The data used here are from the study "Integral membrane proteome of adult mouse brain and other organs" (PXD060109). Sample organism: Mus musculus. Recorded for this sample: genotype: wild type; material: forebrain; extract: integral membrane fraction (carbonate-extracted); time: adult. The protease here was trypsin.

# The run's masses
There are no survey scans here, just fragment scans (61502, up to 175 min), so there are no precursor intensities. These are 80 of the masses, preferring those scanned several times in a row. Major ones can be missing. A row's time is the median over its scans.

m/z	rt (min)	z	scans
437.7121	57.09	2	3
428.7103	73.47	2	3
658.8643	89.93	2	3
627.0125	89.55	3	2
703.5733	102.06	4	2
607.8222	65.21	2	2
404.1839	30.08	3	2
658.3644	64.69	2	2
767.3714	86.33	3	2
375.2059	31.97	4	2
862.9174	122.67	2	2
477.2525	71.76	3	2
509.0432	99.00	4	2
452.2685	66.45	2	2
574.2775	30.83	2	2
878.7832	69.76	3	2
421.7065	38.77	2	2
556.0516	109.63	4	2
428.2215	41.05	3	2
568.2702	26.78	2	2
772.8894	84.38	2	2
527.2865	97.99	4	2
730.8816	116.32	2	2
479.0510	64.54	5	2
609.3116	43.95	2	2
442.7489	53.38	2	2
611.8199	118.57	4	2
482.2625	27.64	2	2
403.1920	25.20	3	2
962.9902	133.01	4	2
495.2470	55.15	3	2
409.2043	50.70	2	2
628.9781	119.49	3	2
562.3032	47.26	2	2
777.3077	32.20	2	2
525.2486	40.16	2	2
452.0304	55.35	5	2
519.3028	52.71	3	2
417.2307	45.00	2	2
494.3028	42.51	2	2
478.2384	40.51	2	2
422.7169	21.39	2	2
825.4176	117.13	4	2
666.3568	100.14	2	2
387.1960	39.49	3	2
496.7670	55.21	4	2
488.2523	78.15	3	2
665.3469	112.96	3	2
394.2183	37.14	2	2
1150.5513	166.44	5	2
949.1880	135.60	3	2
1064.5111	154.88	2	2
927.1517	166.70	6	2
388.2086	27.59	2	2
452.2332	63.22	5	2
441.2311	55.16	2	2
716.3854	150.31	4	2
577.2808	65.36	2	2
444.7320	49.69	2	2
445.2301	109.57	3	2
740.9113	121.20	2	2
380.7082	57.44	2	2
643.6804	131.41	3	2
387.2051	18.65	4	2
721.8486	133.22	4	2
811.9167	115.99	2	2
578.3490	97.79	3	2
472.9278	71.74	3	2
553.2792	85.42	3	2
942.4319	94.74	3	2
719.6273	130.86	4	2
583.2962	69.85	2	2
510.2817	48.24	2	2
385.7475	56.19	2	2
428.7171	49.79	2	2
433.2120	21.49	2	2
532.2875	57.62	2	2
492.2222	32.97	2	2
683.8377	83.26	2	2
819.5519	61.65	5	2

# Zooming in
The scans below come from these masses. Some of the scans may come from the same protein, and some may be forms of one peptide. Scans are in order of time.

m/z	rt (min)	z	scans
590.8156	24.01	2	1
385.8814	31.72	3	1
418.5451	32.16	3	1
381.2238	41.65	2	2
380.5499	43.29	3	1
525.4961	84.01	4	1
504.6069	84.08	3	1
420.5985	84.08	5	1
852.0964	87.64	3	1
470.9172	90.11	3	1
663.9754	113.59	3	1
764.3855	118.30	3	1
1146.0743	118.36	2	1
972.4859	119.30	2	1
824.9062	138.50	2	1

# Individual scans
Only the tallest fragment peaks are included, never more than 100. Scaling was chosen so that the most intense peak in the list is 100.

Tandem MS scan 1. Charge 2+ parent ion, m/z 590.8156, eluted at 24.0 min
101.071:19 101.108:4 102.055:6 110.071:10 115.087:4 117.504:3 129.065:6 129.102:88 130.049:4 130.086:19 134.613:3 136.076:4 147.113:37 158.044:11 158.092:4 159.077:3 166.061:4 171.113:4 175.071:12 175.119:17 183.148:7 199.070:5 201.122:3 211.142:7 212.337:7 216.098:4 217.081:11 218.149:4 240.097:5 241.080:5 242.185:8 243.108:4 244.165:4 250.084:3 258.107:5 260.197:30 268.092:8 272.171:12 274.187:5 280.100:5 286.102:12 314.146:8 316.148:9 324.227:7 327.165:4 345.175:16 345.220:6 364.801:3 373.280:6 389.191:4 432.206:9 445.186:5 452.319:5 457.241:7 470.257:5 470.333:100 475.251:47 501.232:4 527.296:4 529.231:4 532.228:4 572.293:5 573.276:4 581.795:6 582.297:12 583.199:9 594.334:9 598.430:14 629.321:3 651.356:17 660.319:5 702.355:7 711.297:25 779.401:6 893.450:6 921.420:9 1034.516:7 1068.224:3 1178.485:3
Proposed peptide: KSESC(+47.98)KPILK
Match probability: 90%
From: Syntaxin-binding protein 5-like (Stxbp5l, Q5DQR4)
Annotated peaks:
470.333 y4
129.102 y1-H2O
147.113 y1
260.197 y2
711.297 b6
130.086 y1-NH3
345.175 b3
598.430 y5
582.297 parent-NH3^2
432.206 b4
921.420 b8
583.199 b5
242.185 y2-H2O
324.227 PIL internal
1034.516 b9
102.055 imm(E)
373.280 y3
452.319 y4-H2O
327.165 b3-H2O
101.108 a1

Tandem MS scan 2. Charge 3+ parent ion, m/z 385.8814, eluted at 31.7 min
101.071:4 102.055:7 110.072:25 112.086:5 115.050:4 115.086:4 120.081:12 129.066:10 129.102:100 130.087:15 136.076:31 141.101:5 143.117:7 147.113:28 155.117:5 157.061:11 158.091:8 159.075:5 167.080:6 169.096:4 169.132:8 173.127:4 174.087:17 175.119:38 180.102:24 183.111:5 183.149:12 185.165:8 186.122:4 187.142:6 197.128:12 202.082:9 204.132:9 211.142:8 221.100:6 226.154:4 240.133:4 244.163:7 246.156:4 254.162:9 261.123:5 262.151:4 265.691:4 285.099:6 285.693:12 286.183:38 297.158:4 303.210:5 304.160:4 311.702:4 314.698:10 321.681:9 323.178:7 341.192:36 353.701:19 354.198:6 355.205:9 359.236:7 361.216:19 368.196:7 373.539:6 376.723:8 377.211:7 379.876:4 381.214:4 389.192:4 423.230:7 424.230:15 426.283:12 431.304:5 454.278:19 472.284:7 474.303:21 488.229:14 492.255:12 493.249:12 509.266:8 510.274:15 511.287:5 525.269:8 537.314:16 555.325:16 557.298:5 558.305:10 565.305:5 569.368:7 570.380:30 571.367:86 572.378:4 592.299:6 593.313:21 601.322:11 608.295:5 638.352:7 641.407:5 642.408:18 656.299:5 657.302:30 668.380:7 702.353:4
Proposed peptide: RPSLTIM(+15.99)HGK
Match probability: 99%
From: Syntaxin-binding protein 5-like (Stxbp5l, Q5DQR4)
Annotated peaks:
129.102 y1-H2O
341.192 b3
147.113 y1
110.072 imm(H)
454.278 b4
537.314 b5-H2O
555.325 b5
130.087 y1-NH3
424.230 y4-CH4SO
488.229 y4
426.283 a4
254.162 b2
204.132 y2
323.178 b3-H2O
112.086 imm(R-NH3)
702.353 y6
379.876 parent-H2O^3
186.122 y2-H2O

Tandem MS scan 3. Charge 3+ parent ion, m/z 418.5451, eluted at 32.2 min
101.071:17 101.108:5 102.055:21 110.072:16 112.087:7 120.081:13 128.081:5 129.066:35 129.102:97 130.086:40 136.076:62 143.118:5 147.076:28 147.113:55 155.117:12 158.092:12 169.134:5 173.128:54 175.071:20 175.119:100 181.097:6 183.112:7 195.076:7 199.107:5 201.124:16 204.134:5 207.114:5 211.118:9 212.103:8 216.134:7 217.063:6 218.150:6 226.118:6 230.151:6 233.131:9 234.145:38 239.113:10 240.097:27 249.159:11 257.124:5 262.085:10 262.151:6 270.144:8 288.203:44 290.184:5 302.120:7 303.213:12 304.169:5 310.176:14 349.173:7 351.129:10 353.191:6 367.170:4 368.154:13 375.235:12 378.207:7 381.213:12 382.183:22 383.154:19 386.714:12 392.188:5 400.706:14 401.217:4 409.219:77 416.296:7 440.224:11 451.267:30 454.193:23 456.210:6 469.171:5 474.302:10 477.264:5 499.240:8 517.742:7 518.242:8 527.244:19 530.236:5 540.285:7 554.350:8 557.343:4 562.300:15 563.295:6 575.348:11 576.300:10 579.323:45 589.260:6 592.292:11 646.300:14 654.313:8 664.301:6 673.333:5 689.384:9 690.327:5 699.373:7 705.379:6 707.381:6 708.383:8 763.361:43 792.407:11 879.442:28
Proposed peptide: SSSISSIDKDSK
Match probability: 99%
From: Syntaxin-binding protein 5-like (Stxbp5l, Q5DQR4)
Annotated peaks:
129.102 y1-H2O
147.113 y1
130.086 y1-NH3
234.145 y2
879.442 y8
147.076 a2
175.071 b2
592.292 y5
440.224 y8^2
792.407 y7
349.173 y3
216.134 y2-H2O
540.285 y10^2
353.191 y6^2
705.379 y6
477.264 y4
101.108 imm(K)

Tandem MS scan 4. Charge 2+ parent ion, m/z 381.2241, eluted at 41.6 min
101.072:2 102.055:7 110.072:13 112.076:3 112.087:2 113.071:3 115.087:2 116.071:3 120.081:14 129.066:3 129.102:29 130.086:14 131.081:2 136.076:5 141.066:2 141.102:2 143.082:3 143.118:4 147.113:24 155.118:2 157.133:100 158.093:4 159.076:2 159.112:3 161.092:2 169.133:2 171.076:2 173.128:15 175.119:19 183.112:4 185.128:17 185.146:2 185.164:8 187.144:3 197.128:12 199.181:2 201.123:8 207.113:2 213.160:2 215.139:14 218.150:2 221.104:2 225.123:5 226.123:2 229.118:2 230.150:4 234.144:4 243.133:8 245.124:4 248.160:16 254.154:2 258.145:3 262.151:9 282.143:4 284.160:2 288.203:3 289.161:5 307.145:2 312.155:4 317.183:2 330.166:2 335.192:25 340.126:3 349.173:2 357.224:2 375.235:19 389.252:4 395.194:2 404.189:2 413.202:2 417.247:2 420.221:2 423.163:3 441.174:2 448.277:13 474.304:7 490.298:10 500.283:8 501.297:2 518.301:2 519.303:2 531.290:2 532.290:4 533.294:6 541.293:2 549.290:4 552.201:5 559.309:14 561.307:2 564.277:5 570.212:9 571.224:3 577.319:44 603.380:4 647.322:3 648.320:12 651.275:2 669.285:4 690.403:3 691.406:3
Proposed peptide: AIELSTK
Match probability: 99%
From: Syntaxin-binding protein 5-like (Stxbp5l, Q5DQR4)
Annotated peaks:
157.133 a2
577.319 y5
129.102 y1-H2O
335.192 y3
147.113 y1
185.128 b2
248.160 y2
173.128 LS-CO internal
559.309 y5-H2O
215.139 IE-CO internal
130.086 y1-NH3
448.277 y4
201.123 LS internal
243.133 IE internal
102.055 imm(E)
225.123 IE-H2O internal
289.161 y5^2
230.150 y2-H2O
183.112 LS-H2O internal
312.155 ELS-H2O internal
690.403 y6
317.183 y3-H2O
330.166 ELS internal

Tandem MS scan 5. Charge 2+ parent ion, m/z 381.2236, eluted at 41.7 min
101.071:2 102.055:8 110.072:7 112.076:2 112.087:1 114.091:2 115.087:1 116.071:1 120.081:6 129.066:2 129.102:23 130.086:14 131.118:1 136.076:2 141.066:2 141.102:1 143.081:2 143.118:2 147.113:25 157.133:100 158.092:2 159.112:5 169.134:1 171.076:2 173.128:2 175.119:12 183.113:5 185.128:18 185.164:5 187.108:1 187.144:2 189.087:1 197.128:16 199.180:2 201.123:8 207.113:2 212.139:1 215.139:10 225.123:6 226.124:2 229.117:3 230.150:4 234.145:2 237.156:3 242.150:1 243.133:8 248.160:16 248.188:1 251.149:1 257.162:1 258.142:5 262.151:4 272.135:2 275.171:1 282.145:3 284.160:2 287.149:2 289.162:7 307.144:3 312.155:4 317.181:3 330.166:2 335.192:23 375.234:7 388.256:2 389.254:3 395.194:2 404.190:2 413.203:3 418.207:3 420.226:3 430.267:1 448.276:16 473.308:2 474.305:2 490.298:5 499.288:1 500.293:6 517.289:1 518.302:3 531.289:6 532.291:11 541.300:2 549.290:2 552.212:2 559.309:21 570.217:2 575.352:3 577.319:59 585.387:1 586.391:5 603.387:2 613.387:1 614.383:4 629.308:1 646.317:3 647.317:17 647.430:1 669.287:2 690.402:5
The same precursor as scan 4 and at about the same time. Shared peaks include that scan's b2, y1, y2, y3, y4, y5, y5^2 and y6.
Proposed peptide: AIELSTK
Match probability: 99%
From: Syntaxin-binding protein 5-like (Stxbp5l, Q5DQR4)
Annotated peaks:
157.133 a2
577.319 y5
147.113 y1
335.192 y3
129.102 y1-H2O
559.309 y5-H2O
185.128 b2
448.276 y4
248.160 y2
130.086 y1-NH3
215.139 IE-CO internal
243.133 IE internal
102.055 imm(E)
201.123 LS internal
289.162 y5^2
225.123 IE-H2O internal
690.402 y6
183.113 LS-H2O internal
312.155 ELS-H2O internal
230.150 y2-H2O
317.181 y3-H2O
330.166 ELS internal
171.076 ST-H2O internal
173.128 LS-CO internal
189.087 ST internal
430.267 y4-H2O

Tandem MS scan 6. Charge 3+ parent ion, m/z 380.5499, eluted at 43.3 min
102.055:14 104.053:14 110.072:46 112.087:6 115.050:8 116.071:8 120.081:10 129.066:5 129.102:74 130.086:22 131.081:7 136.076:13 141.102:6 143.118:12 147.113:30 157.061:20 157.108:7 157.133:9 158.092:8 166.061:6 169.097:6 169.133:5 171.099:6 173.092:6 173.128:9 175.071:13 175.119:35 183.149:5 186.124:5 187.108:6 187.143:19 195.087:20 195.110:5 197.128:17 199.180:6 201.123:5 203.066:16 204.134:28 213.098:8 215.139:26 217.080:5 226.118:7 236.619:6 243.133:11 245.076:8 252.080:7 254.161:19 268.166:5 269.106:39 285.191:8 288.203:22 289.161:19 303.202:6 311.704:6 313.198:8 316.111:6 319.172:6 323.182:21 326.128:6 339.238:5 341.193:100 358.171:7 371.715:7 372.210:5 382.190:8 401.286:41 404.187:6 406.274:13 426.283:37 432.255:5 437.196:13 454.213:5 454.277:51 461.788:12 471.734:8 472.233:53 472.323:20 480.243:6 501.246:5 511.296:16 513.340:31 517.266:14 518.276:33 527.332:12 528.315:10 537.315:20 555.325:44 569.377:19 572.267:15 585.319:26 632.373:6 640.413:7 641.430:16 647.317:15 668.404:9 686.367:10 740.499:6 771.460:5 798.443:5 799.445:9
Against scan 2, the neutral mass is about 15.99 Da lighter. Shared peaks include that scan's b2, b3, b4, b5, y1 and y2. Moved by the same mass: scan 2's y4 to 472.233, y6 to 686.367.
Proposed peptide: RPSLTIMHGK
Match probability: 99%
From: Syntaxin-binding protein 5-like (Stxbp5l, Q5DQR4)
Annotated peaks:
341.193 b3
129.102 y1-H2O
472.233 y4
454.277 b4
110.072 imm(H)
555.325 b5
426.283 a4
147.113 y1
204.134 y2
585.319 y5
130.086 y1-NH3
323.182 b3-H2O
537.315 b5-H2O
254.161 b2
104.053 imm(M)
527.332 a5
686.367 y6
799.445 b7
668.404 b6
382.190 IMH internal
313.198 a3
640.413 a6
236.619 y4^2
326.128 MHG internal
187.108 y2-NH3
171.099 b3^2
112.087 imm(R-NH3)
186.124 y2-H2O

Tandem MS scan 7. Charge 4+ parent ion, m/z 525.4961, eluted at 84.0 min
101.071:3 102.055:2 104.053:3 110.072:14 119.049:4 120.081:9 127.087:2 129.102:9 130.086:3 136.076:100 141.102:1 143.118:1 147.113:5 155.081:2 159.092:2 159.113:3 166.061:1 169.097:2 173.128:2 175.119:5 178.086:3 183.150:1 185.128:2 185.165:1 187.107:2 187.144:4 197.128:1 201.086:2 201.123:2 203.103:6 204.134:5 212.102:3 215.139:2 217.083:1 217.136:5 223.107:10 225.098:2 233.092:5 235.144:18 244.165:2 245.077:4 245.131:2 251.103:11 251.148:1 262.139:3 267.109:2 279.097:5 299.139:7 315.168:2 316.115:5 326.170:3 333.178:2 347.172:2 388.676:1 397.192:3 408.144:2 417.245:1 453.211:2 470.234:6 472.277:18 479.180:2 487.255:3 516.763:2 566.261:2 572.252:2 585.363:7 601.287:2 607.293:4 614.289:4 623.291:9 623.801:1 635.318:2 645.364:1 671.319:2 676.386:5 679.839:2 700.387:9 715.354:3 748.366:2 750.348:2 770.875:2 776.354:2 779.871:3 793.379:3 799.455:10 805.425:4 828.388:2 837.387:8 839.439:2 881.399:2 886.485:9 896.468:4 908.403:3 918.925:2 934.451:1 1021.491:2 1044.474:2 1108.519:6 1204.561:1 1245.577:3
Proposed peptide: VYYDEAIHSIDWHHEGK
Match probability: 99%
From: Syntaxin-binding protein 5-like (Stxbp5l, Q5DQR4)
Annotated peaks:
136.076 imm(Y)
235.144 a2
110.072 imm(H)
129.102 y1-H2O
623.291 y10^2
837.387 y14^2
470.234 y4
1108.519 y9
203.103 y5^3
316.115 DEA internal
279.097 YD internal
204.134 y2
147.113 y1
607.293 y5
245.077 DE internal
614.289 y10-H2O^2
130.086 y1-NH3
1245.577 y10
779.871 y13^2
793.379 y6
908.403 y7
397.192 y6^2
715.354 y12^2
776.354 y6-NH3
315.168 y3-H2O
159.092 imm(W)
102.055 imm(E)
1021.491 y8
245.131 b2-H2O
201.123 SI internal
453.211 y4-NH3
918.925 y15^2
333.178 y3
770.875 y13-H2O^2
679.839 y11^2
828.388 y14-H2O^2
187.107 y2-NH3
225.098 HS internal
173.128 SI-CO internal
267.109 HE internal
479.180 YDEA internal
408.144 YDE internal
185.128 AI internal
201.086 EA internal
671.319 y11-NH3^2
251.148 IH internal
388.676 y6-NH3^2
217.083 DE-CO internal
Another precursor seems to contribute: YSVDIPLDK/2 at m/z 525.28, with b2 251.103, y2 262.139, y4 472.277, y5 585.363, y6 700.387, y7 799.455, y8 886.485

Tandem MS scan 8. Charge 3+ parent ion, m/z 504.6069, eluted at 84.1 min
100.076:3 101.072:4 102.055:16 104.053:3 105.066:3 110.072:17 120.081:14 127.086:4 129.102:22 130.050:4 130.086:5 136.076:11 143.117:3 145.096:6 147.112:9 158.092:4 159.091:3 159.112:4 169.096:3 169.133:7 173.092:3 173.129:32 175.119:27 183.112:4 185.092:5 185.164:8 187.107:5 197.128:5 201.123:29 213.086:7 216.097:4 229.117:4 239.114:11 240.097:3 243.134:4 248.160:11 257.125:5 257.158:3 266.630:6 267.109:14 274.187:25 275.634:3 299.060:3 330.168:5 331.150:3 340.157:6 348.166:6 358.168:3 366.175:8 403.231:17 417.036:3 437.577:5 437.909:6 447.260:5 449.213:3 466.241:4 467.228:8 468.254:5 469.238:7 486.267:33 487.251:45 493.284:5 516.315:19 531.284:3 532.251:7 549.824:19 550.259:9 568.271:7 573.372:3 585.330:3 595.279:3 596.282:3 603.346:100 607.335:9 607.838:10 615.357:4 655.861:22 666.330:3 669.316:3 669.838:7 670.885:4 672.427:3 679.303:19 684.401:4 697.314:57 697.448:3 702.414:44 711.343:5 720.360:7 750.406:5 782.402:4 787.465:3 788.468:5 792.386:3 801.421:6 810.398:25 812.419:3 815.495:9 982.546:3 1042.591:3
Proposed peptide: HEVTTEIVSLEVR
Match probability: 99%
From: Syntaxin-binding protein 5-like (Stxbp5l, Q5DQR4)
Annotated peaks:
603.346 y5
697.314 b6
702.414 y6
173.129 VT-CO internal
201.123 VT internal
175.119 y1
810.398 b7
274.187 y2
679.303 b6-H2O
516.315 y4
110.072 imm(H)
403.231 y3
102.055 imm(E)
267.109 b2
239.114 a2
550.259 b5-H2O
815.495 y7
467.228 b4
366.175 b3
568.271 b5
340.157 b6-H2O^2
348.166 b3-H2O
187.107 VS internal
330.168 EVT internal
158.092 y1-NH3
229.117 EV internal
183.112 VT-H2O internal
684.401 y6-H2O
782.402 a7
159.112 VS-CO internal
243.134 EI internal
669.316 a6
169.096 VS-H2O internal
792.386 b7-H2O
449.213 b4-H2O
585.330 y5-H2O
275.634 b5-H2O^2
257.158 y2-NH3

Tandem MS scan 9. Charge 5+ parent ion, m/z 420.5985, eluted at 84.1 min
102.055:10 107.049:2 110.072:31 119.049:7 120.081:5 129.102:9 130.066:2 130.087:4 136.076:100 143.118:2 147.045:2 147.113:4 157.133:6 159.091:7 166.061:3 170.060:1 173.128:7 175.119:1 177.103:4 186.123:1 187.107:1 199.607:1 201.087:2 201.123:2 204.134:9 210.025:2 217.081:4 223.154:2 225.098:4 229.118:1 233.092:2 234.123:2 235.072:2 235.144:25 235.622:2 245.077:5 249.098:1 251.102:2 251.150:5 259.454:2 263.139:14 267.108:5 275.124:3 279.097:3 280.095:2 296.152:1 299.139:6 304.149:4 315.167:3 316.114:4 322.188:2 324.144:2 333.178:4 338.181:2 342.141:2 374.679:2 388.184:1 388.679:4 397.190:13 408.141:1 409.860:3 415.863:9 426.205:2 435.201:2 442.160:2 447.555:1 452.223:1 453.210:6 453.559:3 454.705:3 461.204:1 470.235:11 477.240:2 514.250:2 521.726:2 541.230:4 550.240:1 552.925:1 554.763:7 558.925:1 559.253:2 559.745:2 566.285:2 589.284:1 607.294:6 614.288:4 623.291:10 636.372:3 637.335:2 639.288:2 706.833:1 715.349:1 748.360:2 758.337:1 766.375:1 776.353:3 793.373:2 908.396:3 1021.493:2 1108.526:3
Same neutral mass as scan 7, at another charge and at about the same time. The peaks in common include that scan's y5, y6, y6^2, y7, y8, y9, y10^2 and y12^2.
Proposed peptide: VYYDEAIHSIDWHHEGK
Match probability: 99%
From: Syntaxin-binding protein 5-like (Stxbp5l, Q5DQR4)
Annotated peaks:
136.076 imm(Y)
110.072 imm(H)
235.144 a2
263.139 b2
397.190 y6^2
470.235 y4
623.291 y10^2
102.055 imm(E)
129.102 y1-H2O
415.863 y10^3
204.134 y2
173.128 SI-CO internal
554.763 y9^2
159.091 imm(W)
453.210 y4-NH3
607.294 y5
245.077 DE internal
251.150 IH internal
267.108 HE internal
225.098 HS internal
333.178 y3
614.288 y10-H2O^2
217.081 DE-CO internal
388.679 y6-NH3^2
130.087 y1-NH3
304.149 y5^2
541.230 b4
316.114 DEA internal
147.113 y1
908.396 y7
454.705 y7^2
279.097 YD internal
315.167 y3-H2O
275.124 HH internal
776.353 y6-NH3
1108.526 y9
453.559 y11^3
324.144 WH internal
251.102 YD-CO internal
322.188 AIH internal
442.160 YYD internal
338.181 IHS internal
201.123 SI internal
793.373 y6
223.154 IH-CO internal
477.240 y12^3
1021.493 y8
235.622 y4^2
201.087 EA internal
426.205 b3
187.107 y2-NH3
186.123 y2-H2O
452.223 y4-H2O
715.349 y12^2
296.152 WH-CO internal
706.833 y12-NH3^2
589.284 y5-H2O
249.098 HE-H2O internal
388.184 y6-H2O^2
461.204 WHH internal
229.118 ID internal
408.141 YDE internal

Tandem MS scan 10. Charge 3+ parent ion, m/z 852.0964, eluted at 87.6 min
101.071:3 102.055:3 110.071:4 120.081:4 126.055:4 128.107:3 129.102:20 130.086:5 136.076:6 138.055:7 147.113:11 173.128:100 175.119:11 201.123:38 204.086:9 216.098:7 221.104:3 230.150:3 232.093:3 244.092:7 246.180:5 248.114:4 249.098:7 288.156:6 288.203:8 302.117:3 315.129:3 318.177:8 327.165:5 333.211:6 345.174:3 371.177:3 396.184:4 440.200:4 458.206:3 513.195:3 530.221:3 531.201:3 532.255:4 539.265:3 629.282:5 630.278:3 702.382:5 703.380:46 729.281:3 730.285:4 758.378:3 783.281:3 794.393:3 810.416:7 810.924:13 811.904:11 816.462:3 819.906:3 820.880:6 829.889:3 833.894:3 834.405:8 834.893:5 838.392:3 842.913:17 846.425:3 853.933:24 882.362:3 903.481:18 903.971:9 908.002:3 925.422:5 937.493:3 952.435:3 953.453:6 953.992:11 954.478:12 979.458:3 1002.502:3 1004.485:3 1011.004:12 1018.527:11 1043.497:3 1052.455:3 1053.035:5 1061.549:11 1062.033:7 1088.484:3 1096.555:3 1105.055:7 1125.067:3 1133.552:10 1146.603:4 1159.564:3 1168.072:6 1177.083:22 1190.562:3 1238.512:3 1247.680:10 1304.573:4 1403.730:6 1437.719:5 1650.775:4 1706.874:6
Proposed peptide: SLSGSTNTVSSEGVTKDSIPC(+57.02)LSVK with an M+1 precursor
Match probability: 99%
From: Syntaxin-binding protein 5-like (Stxbp5l, Q5DQR4)
Annotated peaks:
173.128 a2
703.380 y6
201.123 b2
853.933 y16^2
1177.083 y23^2
129.102 y1-H2O
903.481 y8
810.924 y15^2 M+1
1011.004 y19^2
147.113 y1
953.992 y18^2
1018.527 y9
1061.549 y20^2
1247.680 y11
1133.552 y22^2
216.098 TN internal
1105.055 y21^2
810.416 y15^2
1403.730 y13
333.211 y3
288.156 b3
1168.072 y23-H2O^2
1706.874 y16
702.382 y13^2
246.180 y2
629.282 b7-H2O
1053.035 y20-NH3^2
130.086 y1-NH3
327.165 b4-H2O
1146.603 y10
1650.775 b17
758.378 y14-NH3^2
1125.067 y22-NH3^2
102.055 imm(E)
230.150 TK internal
232.093 SGS internal
458.206 SIPC(+57.02) internal
1002.502 y19-NH3^2
816.462 y7
630.278 b7-NH3
1096.555 y21-NH3^2
345.174 b4

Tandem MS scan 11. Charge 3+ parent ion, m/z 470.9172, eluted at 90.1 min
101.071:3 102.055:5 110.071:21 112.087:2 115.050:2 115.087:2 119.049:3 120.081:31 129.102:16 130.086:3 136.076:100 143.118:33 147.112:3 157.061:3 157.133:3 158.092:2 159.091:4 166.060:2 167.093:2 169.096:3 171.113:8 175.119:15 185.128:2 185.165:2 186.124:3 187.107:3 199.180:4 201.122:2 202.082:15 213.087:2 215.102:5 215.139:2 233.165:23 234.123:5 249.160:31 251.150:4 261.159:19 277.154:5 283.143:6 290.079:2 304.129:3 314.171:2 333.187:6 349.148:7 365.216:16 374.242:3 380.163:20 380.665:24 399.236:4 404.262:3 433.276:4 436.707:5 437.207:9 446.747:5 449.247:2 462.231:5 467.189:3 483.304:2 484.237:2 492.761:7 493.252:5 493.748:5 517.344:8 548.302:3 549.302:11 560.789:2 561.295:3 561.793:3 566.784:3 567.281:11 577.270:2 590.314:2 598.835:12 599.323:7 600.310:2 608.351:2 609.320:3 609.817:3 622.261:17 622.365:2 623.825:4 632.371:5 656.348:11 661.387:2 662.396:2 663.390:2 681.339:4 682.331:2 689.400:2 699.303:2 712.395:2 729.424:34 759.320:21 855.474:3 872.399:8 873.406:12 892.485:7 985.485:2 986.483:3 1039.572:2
Proposed peptide: GLSNFYPDLTKR
Match probability: 99%
From: Syntaxin-binding protein 5-like (Stxbp5l, Q5DQR4)
Annotated peaks:
136.076 imm(Y)
729.424 y6
143.118 a2
120.081 imm(F)
365.216 y6^2
175.119 y1
171.113 b2
517.344 y4
349.148 SNF internal
892.485 y7
632.371 y5
446.747 y7^2
609.817 b11-H2O^2
404.262 y3
712.395 y6-NH3
112.087 imm(R-NH3)
158.092 y1-NH3
Another precursor seems to contribute: YLFLIHC(+57.02)EGTR/3 at m/z 470.24, with b2 277.154, y3 333.187, y4 462.231, y5 622.261, y6 759.320, y7 872.399, y8 985.485

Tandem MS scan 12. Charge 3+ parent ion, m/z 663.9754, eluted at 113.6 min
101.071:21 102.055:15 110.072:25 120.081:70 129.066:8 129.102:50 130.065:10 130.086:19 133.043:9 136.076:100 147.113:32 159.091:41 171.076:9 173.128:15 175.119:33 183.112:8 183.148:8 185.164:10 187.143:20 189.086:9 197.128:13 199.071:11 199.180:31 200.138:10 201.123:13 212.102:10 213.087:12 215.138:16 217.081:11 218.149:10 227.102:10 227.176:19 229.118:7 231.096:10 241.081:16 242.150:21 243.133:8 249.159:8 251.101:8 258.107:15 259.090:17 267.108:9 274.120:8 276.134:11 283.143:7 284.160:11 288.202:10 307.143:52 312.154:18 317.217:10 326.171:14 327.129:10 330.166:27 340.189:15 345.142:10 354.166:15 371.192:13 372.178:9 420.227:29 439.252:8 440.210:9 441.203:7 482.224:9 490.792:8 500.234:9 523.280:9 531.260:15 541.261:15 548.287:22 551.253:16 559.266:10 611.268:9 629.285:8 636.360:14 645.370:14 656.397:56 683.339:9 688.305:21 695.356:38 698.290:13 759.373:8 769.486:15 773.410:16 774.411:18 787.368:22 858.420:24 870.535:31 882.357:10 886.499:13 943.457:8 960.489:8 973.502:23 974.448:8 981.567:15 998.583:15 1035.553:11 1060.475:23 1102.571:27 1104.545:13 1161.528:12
Proposed peptide: EEIQESLTSDYFQIC(+57.02)K
Match probability: 99%
From: Syntaxin-binding protein 5-like (Stxbp5l, Q5DQR4)
Annotated peaks:
136.076 imm(Y)
120.081 imm(F)
307.143 y2
129.102 y1-H2O
695.356 y5
147.113 y1
420.227 y3
330.166 ESL internal
858.420 y6
1060.475 y8
548.287 y4
101.071 imm(Q)
130.086 y1-NH3
312.154 ESL-H2O internal
259.090 b2
241.081 b2-H2O
102.055 a1
531.260 y4-NH3
354.166 b3-H2O
698.290 b6-H2O
371.192 EIQ internal
1161.528 y9
231.096 a2
327.129 QES-H2O internal
345.142 QES internal
482.224 b4-H2O
500.234 b4
611.268 b5-H2O
133.043 imm(C(cam))
372.178 b3
629.285 b5

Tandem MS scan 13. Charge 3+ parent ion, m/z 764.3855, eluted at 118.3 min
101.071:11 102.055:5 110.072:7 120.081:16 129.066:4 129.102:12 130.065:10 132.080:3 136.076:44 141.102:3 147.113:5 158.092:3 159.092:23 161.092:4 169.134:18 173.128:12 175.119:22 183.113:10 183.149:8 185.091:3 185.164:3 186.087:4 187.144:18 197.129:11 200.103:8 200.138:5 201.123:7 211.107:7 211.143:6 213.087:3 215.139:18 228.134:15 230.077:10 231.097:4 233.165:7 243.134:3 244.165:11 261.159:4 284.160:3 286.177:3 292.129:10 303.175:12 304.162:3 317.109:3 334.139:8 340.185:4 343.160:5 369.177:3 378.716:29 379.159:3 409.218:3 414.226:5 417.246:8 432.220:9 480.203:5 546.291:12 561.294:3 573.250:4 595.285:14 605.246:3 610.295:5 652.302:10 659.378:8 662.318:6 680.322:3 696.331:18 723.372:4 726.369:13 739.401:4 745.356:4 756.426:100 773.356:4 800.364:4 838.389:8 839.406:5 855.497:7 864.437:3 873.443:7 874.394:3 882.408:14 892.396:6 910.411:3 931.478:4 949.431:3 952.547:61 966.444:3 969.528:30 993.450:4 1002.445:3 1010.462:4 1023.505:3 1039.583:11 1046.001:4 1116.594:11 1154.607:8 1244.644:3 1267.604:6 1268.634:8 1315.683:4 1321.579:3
Proposed peptide: TSYQSLTELNDSPVPLELER
Match probability: 99%
From: Syntaxin-binding protein 5-like (Stxbp5l, Q5DQR4)
Annotated peaks:
756.426 y6
952.547 y8
136.076 imm(Y)
378.716 y6^2
175.119 y1
546.291 y4
1039.583 y9
101.071 imm(Q)
659.378 y5
334.139 b3-H2O
417.246 y3
1268.634 y11
1154.607 y10
855.497 y7
662.318 b6-H2O
892.396 b8-H2O
343.160 LND internal
480.203 b4
102.055 imm(E)
161.092 a2
739.401 y6-NH3
340.185 PLE internal
158.092 y1-NH3
910.411 b8
317.109 NDS internal
379.159 SYQ internal
680.322 b6
284.160 SPV internal
1023.505 b9
1321.579 b12-H2O
304.162 y2

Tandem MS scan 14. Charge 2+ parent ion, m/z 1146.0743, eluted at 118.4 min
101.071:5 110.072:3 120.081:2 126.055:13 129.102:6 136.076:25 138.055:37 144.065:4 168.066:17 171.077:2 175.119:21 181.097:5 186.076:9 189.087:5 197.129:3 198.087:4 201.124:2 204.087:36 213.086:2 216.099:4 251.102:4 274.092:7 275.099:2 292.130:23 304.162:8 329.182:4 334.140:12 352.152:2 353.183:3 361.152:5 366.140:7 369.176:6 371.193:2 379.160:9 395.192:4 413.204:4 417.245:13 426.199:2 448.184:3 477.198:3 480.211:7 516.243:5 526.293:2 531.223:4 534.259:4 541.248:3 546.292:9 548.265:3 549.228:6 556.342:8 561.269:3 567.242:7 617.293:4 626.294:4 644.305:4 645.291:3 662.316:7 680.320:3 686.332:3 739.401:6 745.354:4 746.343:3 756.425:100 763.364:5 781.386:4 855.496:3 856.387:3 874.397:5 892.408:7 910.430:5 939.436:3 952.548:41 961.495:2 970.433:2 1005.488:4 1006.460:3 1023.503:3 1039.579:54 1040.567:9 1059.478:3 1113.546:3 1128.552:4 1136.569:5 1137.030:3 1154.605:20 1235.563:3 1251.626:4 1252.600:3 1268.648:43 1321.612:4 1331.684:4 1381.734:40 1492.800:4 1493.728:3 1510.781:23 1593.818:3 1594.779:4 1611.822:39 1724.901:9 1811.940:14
The same neutral mass as scan 13, at another charge and at about the same time. Shared peaks include scan 13's y3, y4, y6, y7, y8, y9, y10 and y11.
Proposed peptide: TSYQSLTELNDSPVPLELER
Match probability: 99%
From: Syntaxin-binding protein 5-like (Stxbp5l, Q5DQR4)
Annotated peaks:
756.425 y6
1039.579 y9
1268.648 y11
952.548 y8
1381.734 y12
1611.822 y14
136.076 imm(Y)
292.130 YQ internal
1510.781 y13
175.119 y1
1154.605 y10
1811.940 y16
417.245 y3
334.140 b3-H2O
546.292 y4
379.160 SYQ internal
1724.901 y15
304.162 y2
662.316 b6-H2O
892.408 b8-H2O
567.242 b5
480.211 b4
739.401 y6-NH3
549.228 b5-H2O
763.364 b7-H2O
189.087 b2
101.071 imm(Q)
361.152 SYQ-H2O internal
1251.626 y11-NH3
1005.488 b9-H2O
216.099 QS internal
198.087 QS-H2O internal
251.102 SY internal
329.182 QSL internal
855.496 y7
680.320 b6
1593.818 y14-H2O
1023.503 b9
197.129 PV internal
171.077 b2-H2O
961.495 y17-H2O^2
352.152 b3
201.124 SL internal

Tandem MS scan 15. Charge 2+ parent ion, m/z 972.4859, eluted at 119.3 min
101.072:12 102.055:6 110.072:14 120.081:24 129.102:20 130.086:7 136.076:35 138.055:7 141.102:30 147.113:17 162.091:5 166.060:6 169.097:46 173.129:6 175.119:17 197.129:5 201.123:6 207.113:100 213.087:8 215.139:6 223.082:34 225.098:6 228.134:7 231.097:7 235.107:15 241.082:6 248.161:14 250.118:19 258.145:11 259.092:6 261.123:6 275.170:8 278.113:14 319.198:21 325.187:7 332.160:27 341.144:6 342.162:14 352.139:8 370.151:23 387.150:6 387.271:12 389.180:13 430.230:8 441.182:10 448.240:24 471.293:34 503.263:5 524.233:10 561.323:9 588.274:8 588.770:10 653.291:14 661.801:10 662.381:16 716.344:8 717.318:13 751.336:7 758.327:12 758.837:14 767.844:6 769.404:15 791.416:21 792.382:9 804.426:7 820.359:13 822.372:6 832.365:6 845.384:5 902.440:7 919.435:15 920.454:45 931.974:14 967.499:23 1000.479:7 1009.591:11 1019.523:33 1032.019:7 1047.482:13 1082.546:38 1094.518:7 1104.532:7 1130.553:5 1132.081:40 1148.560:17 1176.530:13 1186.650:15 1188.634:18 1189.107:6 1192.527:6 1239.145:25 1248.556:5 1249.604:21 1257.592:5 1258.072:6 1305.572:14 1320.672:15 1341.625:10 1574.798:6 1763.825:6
Proposed peptide: (+27.99)-HGFPYQPTALAFDPVQK
Match probability: 80%
From: Syntaxin-binding protein 5-like (Stxbp5l, Q5DQR4), if the peptide is right
Annotated peaks:
136.076 imm(Y)
223.082 b2
471.293 y4
120.081 imm(F)
370.151 b3
129.102 y1-H2O
147.113 y1
1186.650 y11
110.072 imm(H)
758.327 b6
101.072 imm(Q)
258.145 y2-NH3
1341.625 b12-NH3
352.139 b3-H2O
275.170 y2
130.086 y1-NH3
804.426 y7
166.060 b1
1574.798 y14

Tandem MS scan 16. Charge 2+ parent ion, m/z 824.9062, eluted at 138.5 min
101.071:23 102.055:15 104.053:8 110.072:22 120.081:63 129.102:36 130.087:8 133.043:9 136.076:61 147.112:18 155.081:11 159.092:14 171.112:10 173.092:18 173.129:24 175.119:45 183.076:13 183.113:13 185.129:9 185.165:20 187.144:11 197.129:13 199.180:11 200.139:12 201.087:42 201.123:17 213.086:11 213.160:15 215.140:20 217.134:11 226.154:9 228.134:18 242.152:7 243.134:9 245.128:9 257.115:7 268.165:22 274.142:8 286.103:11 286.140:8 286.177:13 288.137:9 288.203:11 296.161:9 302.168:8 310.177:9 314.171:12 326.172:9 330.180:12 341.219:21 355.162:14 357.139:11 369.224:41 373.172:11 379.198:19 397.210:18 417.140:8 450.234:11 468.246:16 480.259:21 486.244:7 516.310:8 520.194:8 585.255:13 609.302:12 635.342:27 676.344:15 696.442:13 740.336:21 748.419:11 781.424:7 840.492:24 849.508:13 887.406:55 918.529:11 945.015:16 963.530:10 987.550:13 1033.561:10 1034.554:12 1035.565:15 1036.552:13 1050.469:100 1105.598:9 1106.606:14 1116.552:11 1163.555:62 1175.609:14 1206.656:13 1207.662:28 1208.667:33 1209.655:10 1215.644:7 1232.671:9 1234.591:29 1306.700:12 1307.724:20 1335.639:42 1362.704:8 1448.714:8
Proposed peptide: EAITALYFMESFAR
Match probability: 99%
From: Syntaxin-binding protein 5-like (Stxbp5l, Q5DQR4)
Annotated peaks:
1050.469 y8
120.081 imm(F)
1163.555 y9
136.076 imm(Y)
887.406 y7
175.119 y1
201.087 b2
1335.639 y11
1234.591 y10
740.336 y6
480.259 y4
173.092 a2
397.210 b4-H2O
468.246 b5-H2O
102.055 a1
183.076 b2-H2O
286.177 a3
609.302 y5
314.171 b3
296.161 b3-H2O
1448.714 y12
104.053 imm(M)

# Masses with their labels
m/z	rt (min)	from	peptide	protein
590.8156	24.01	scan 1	KSESC(+47.98)KPILK	Stxbp5l
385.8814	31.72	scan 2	RPSLTIM(+15.99)HGK	Stxbp5l
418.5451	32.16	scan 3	SSSISSIDKDSK	Stxbp5l
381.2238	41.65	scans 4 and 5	AIELSTK	Stxbp5l
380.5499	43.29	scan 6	RPSLTIMHGK	Stxbp5l
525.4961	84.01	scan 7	VYYDEAIHSIDWHHEGK	Stxbp5l
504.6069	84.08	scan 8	HEVTTEIVSLEVR	Stxbp5l
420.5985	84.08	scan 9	VYYDEAIHSIDWHHEGK	Stxbp5l
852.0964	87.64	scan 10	SLSGSTNTVSSEGVTKDSIPC(+57.02)LSVK with an M+1 precursor	Stxbp5l
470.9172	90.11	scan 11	GLSNFYPDLTKR	Stxbp5l
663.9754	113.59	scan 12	EEIQESLTSDYFQIC(+57.02)K	Stxbp5l
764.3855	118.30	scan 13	TSYQSLTELNDSPVPLELER	Stxbp5l
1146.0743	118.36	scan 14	TSYQSLTELNDSPVPLELER	Stxbp5l
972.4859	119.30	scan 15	(+27.99)-HGFPYQPTALAFDPVQK (uncertain)	Stxbp5l, if the peptide is right
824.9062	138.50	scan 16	EAITALYFMESFAR	Stxbp5l

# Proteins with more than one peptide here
- Scans 1, 2, 3, 4, 5, 6, 7, 8, 9, 10, 11, 12, 13, 14 and 16: 11 peptides of Syntaxin-binding protein 5-like (Stxbp5l, Q5DQR4). These scans cover residues 47-62, 198-204, 246-262, 300-309, 336-345, 545-557, 588-612, 709-720, 723-742 and 817-842 of its 1185 residues. Scan 15 may belong here too.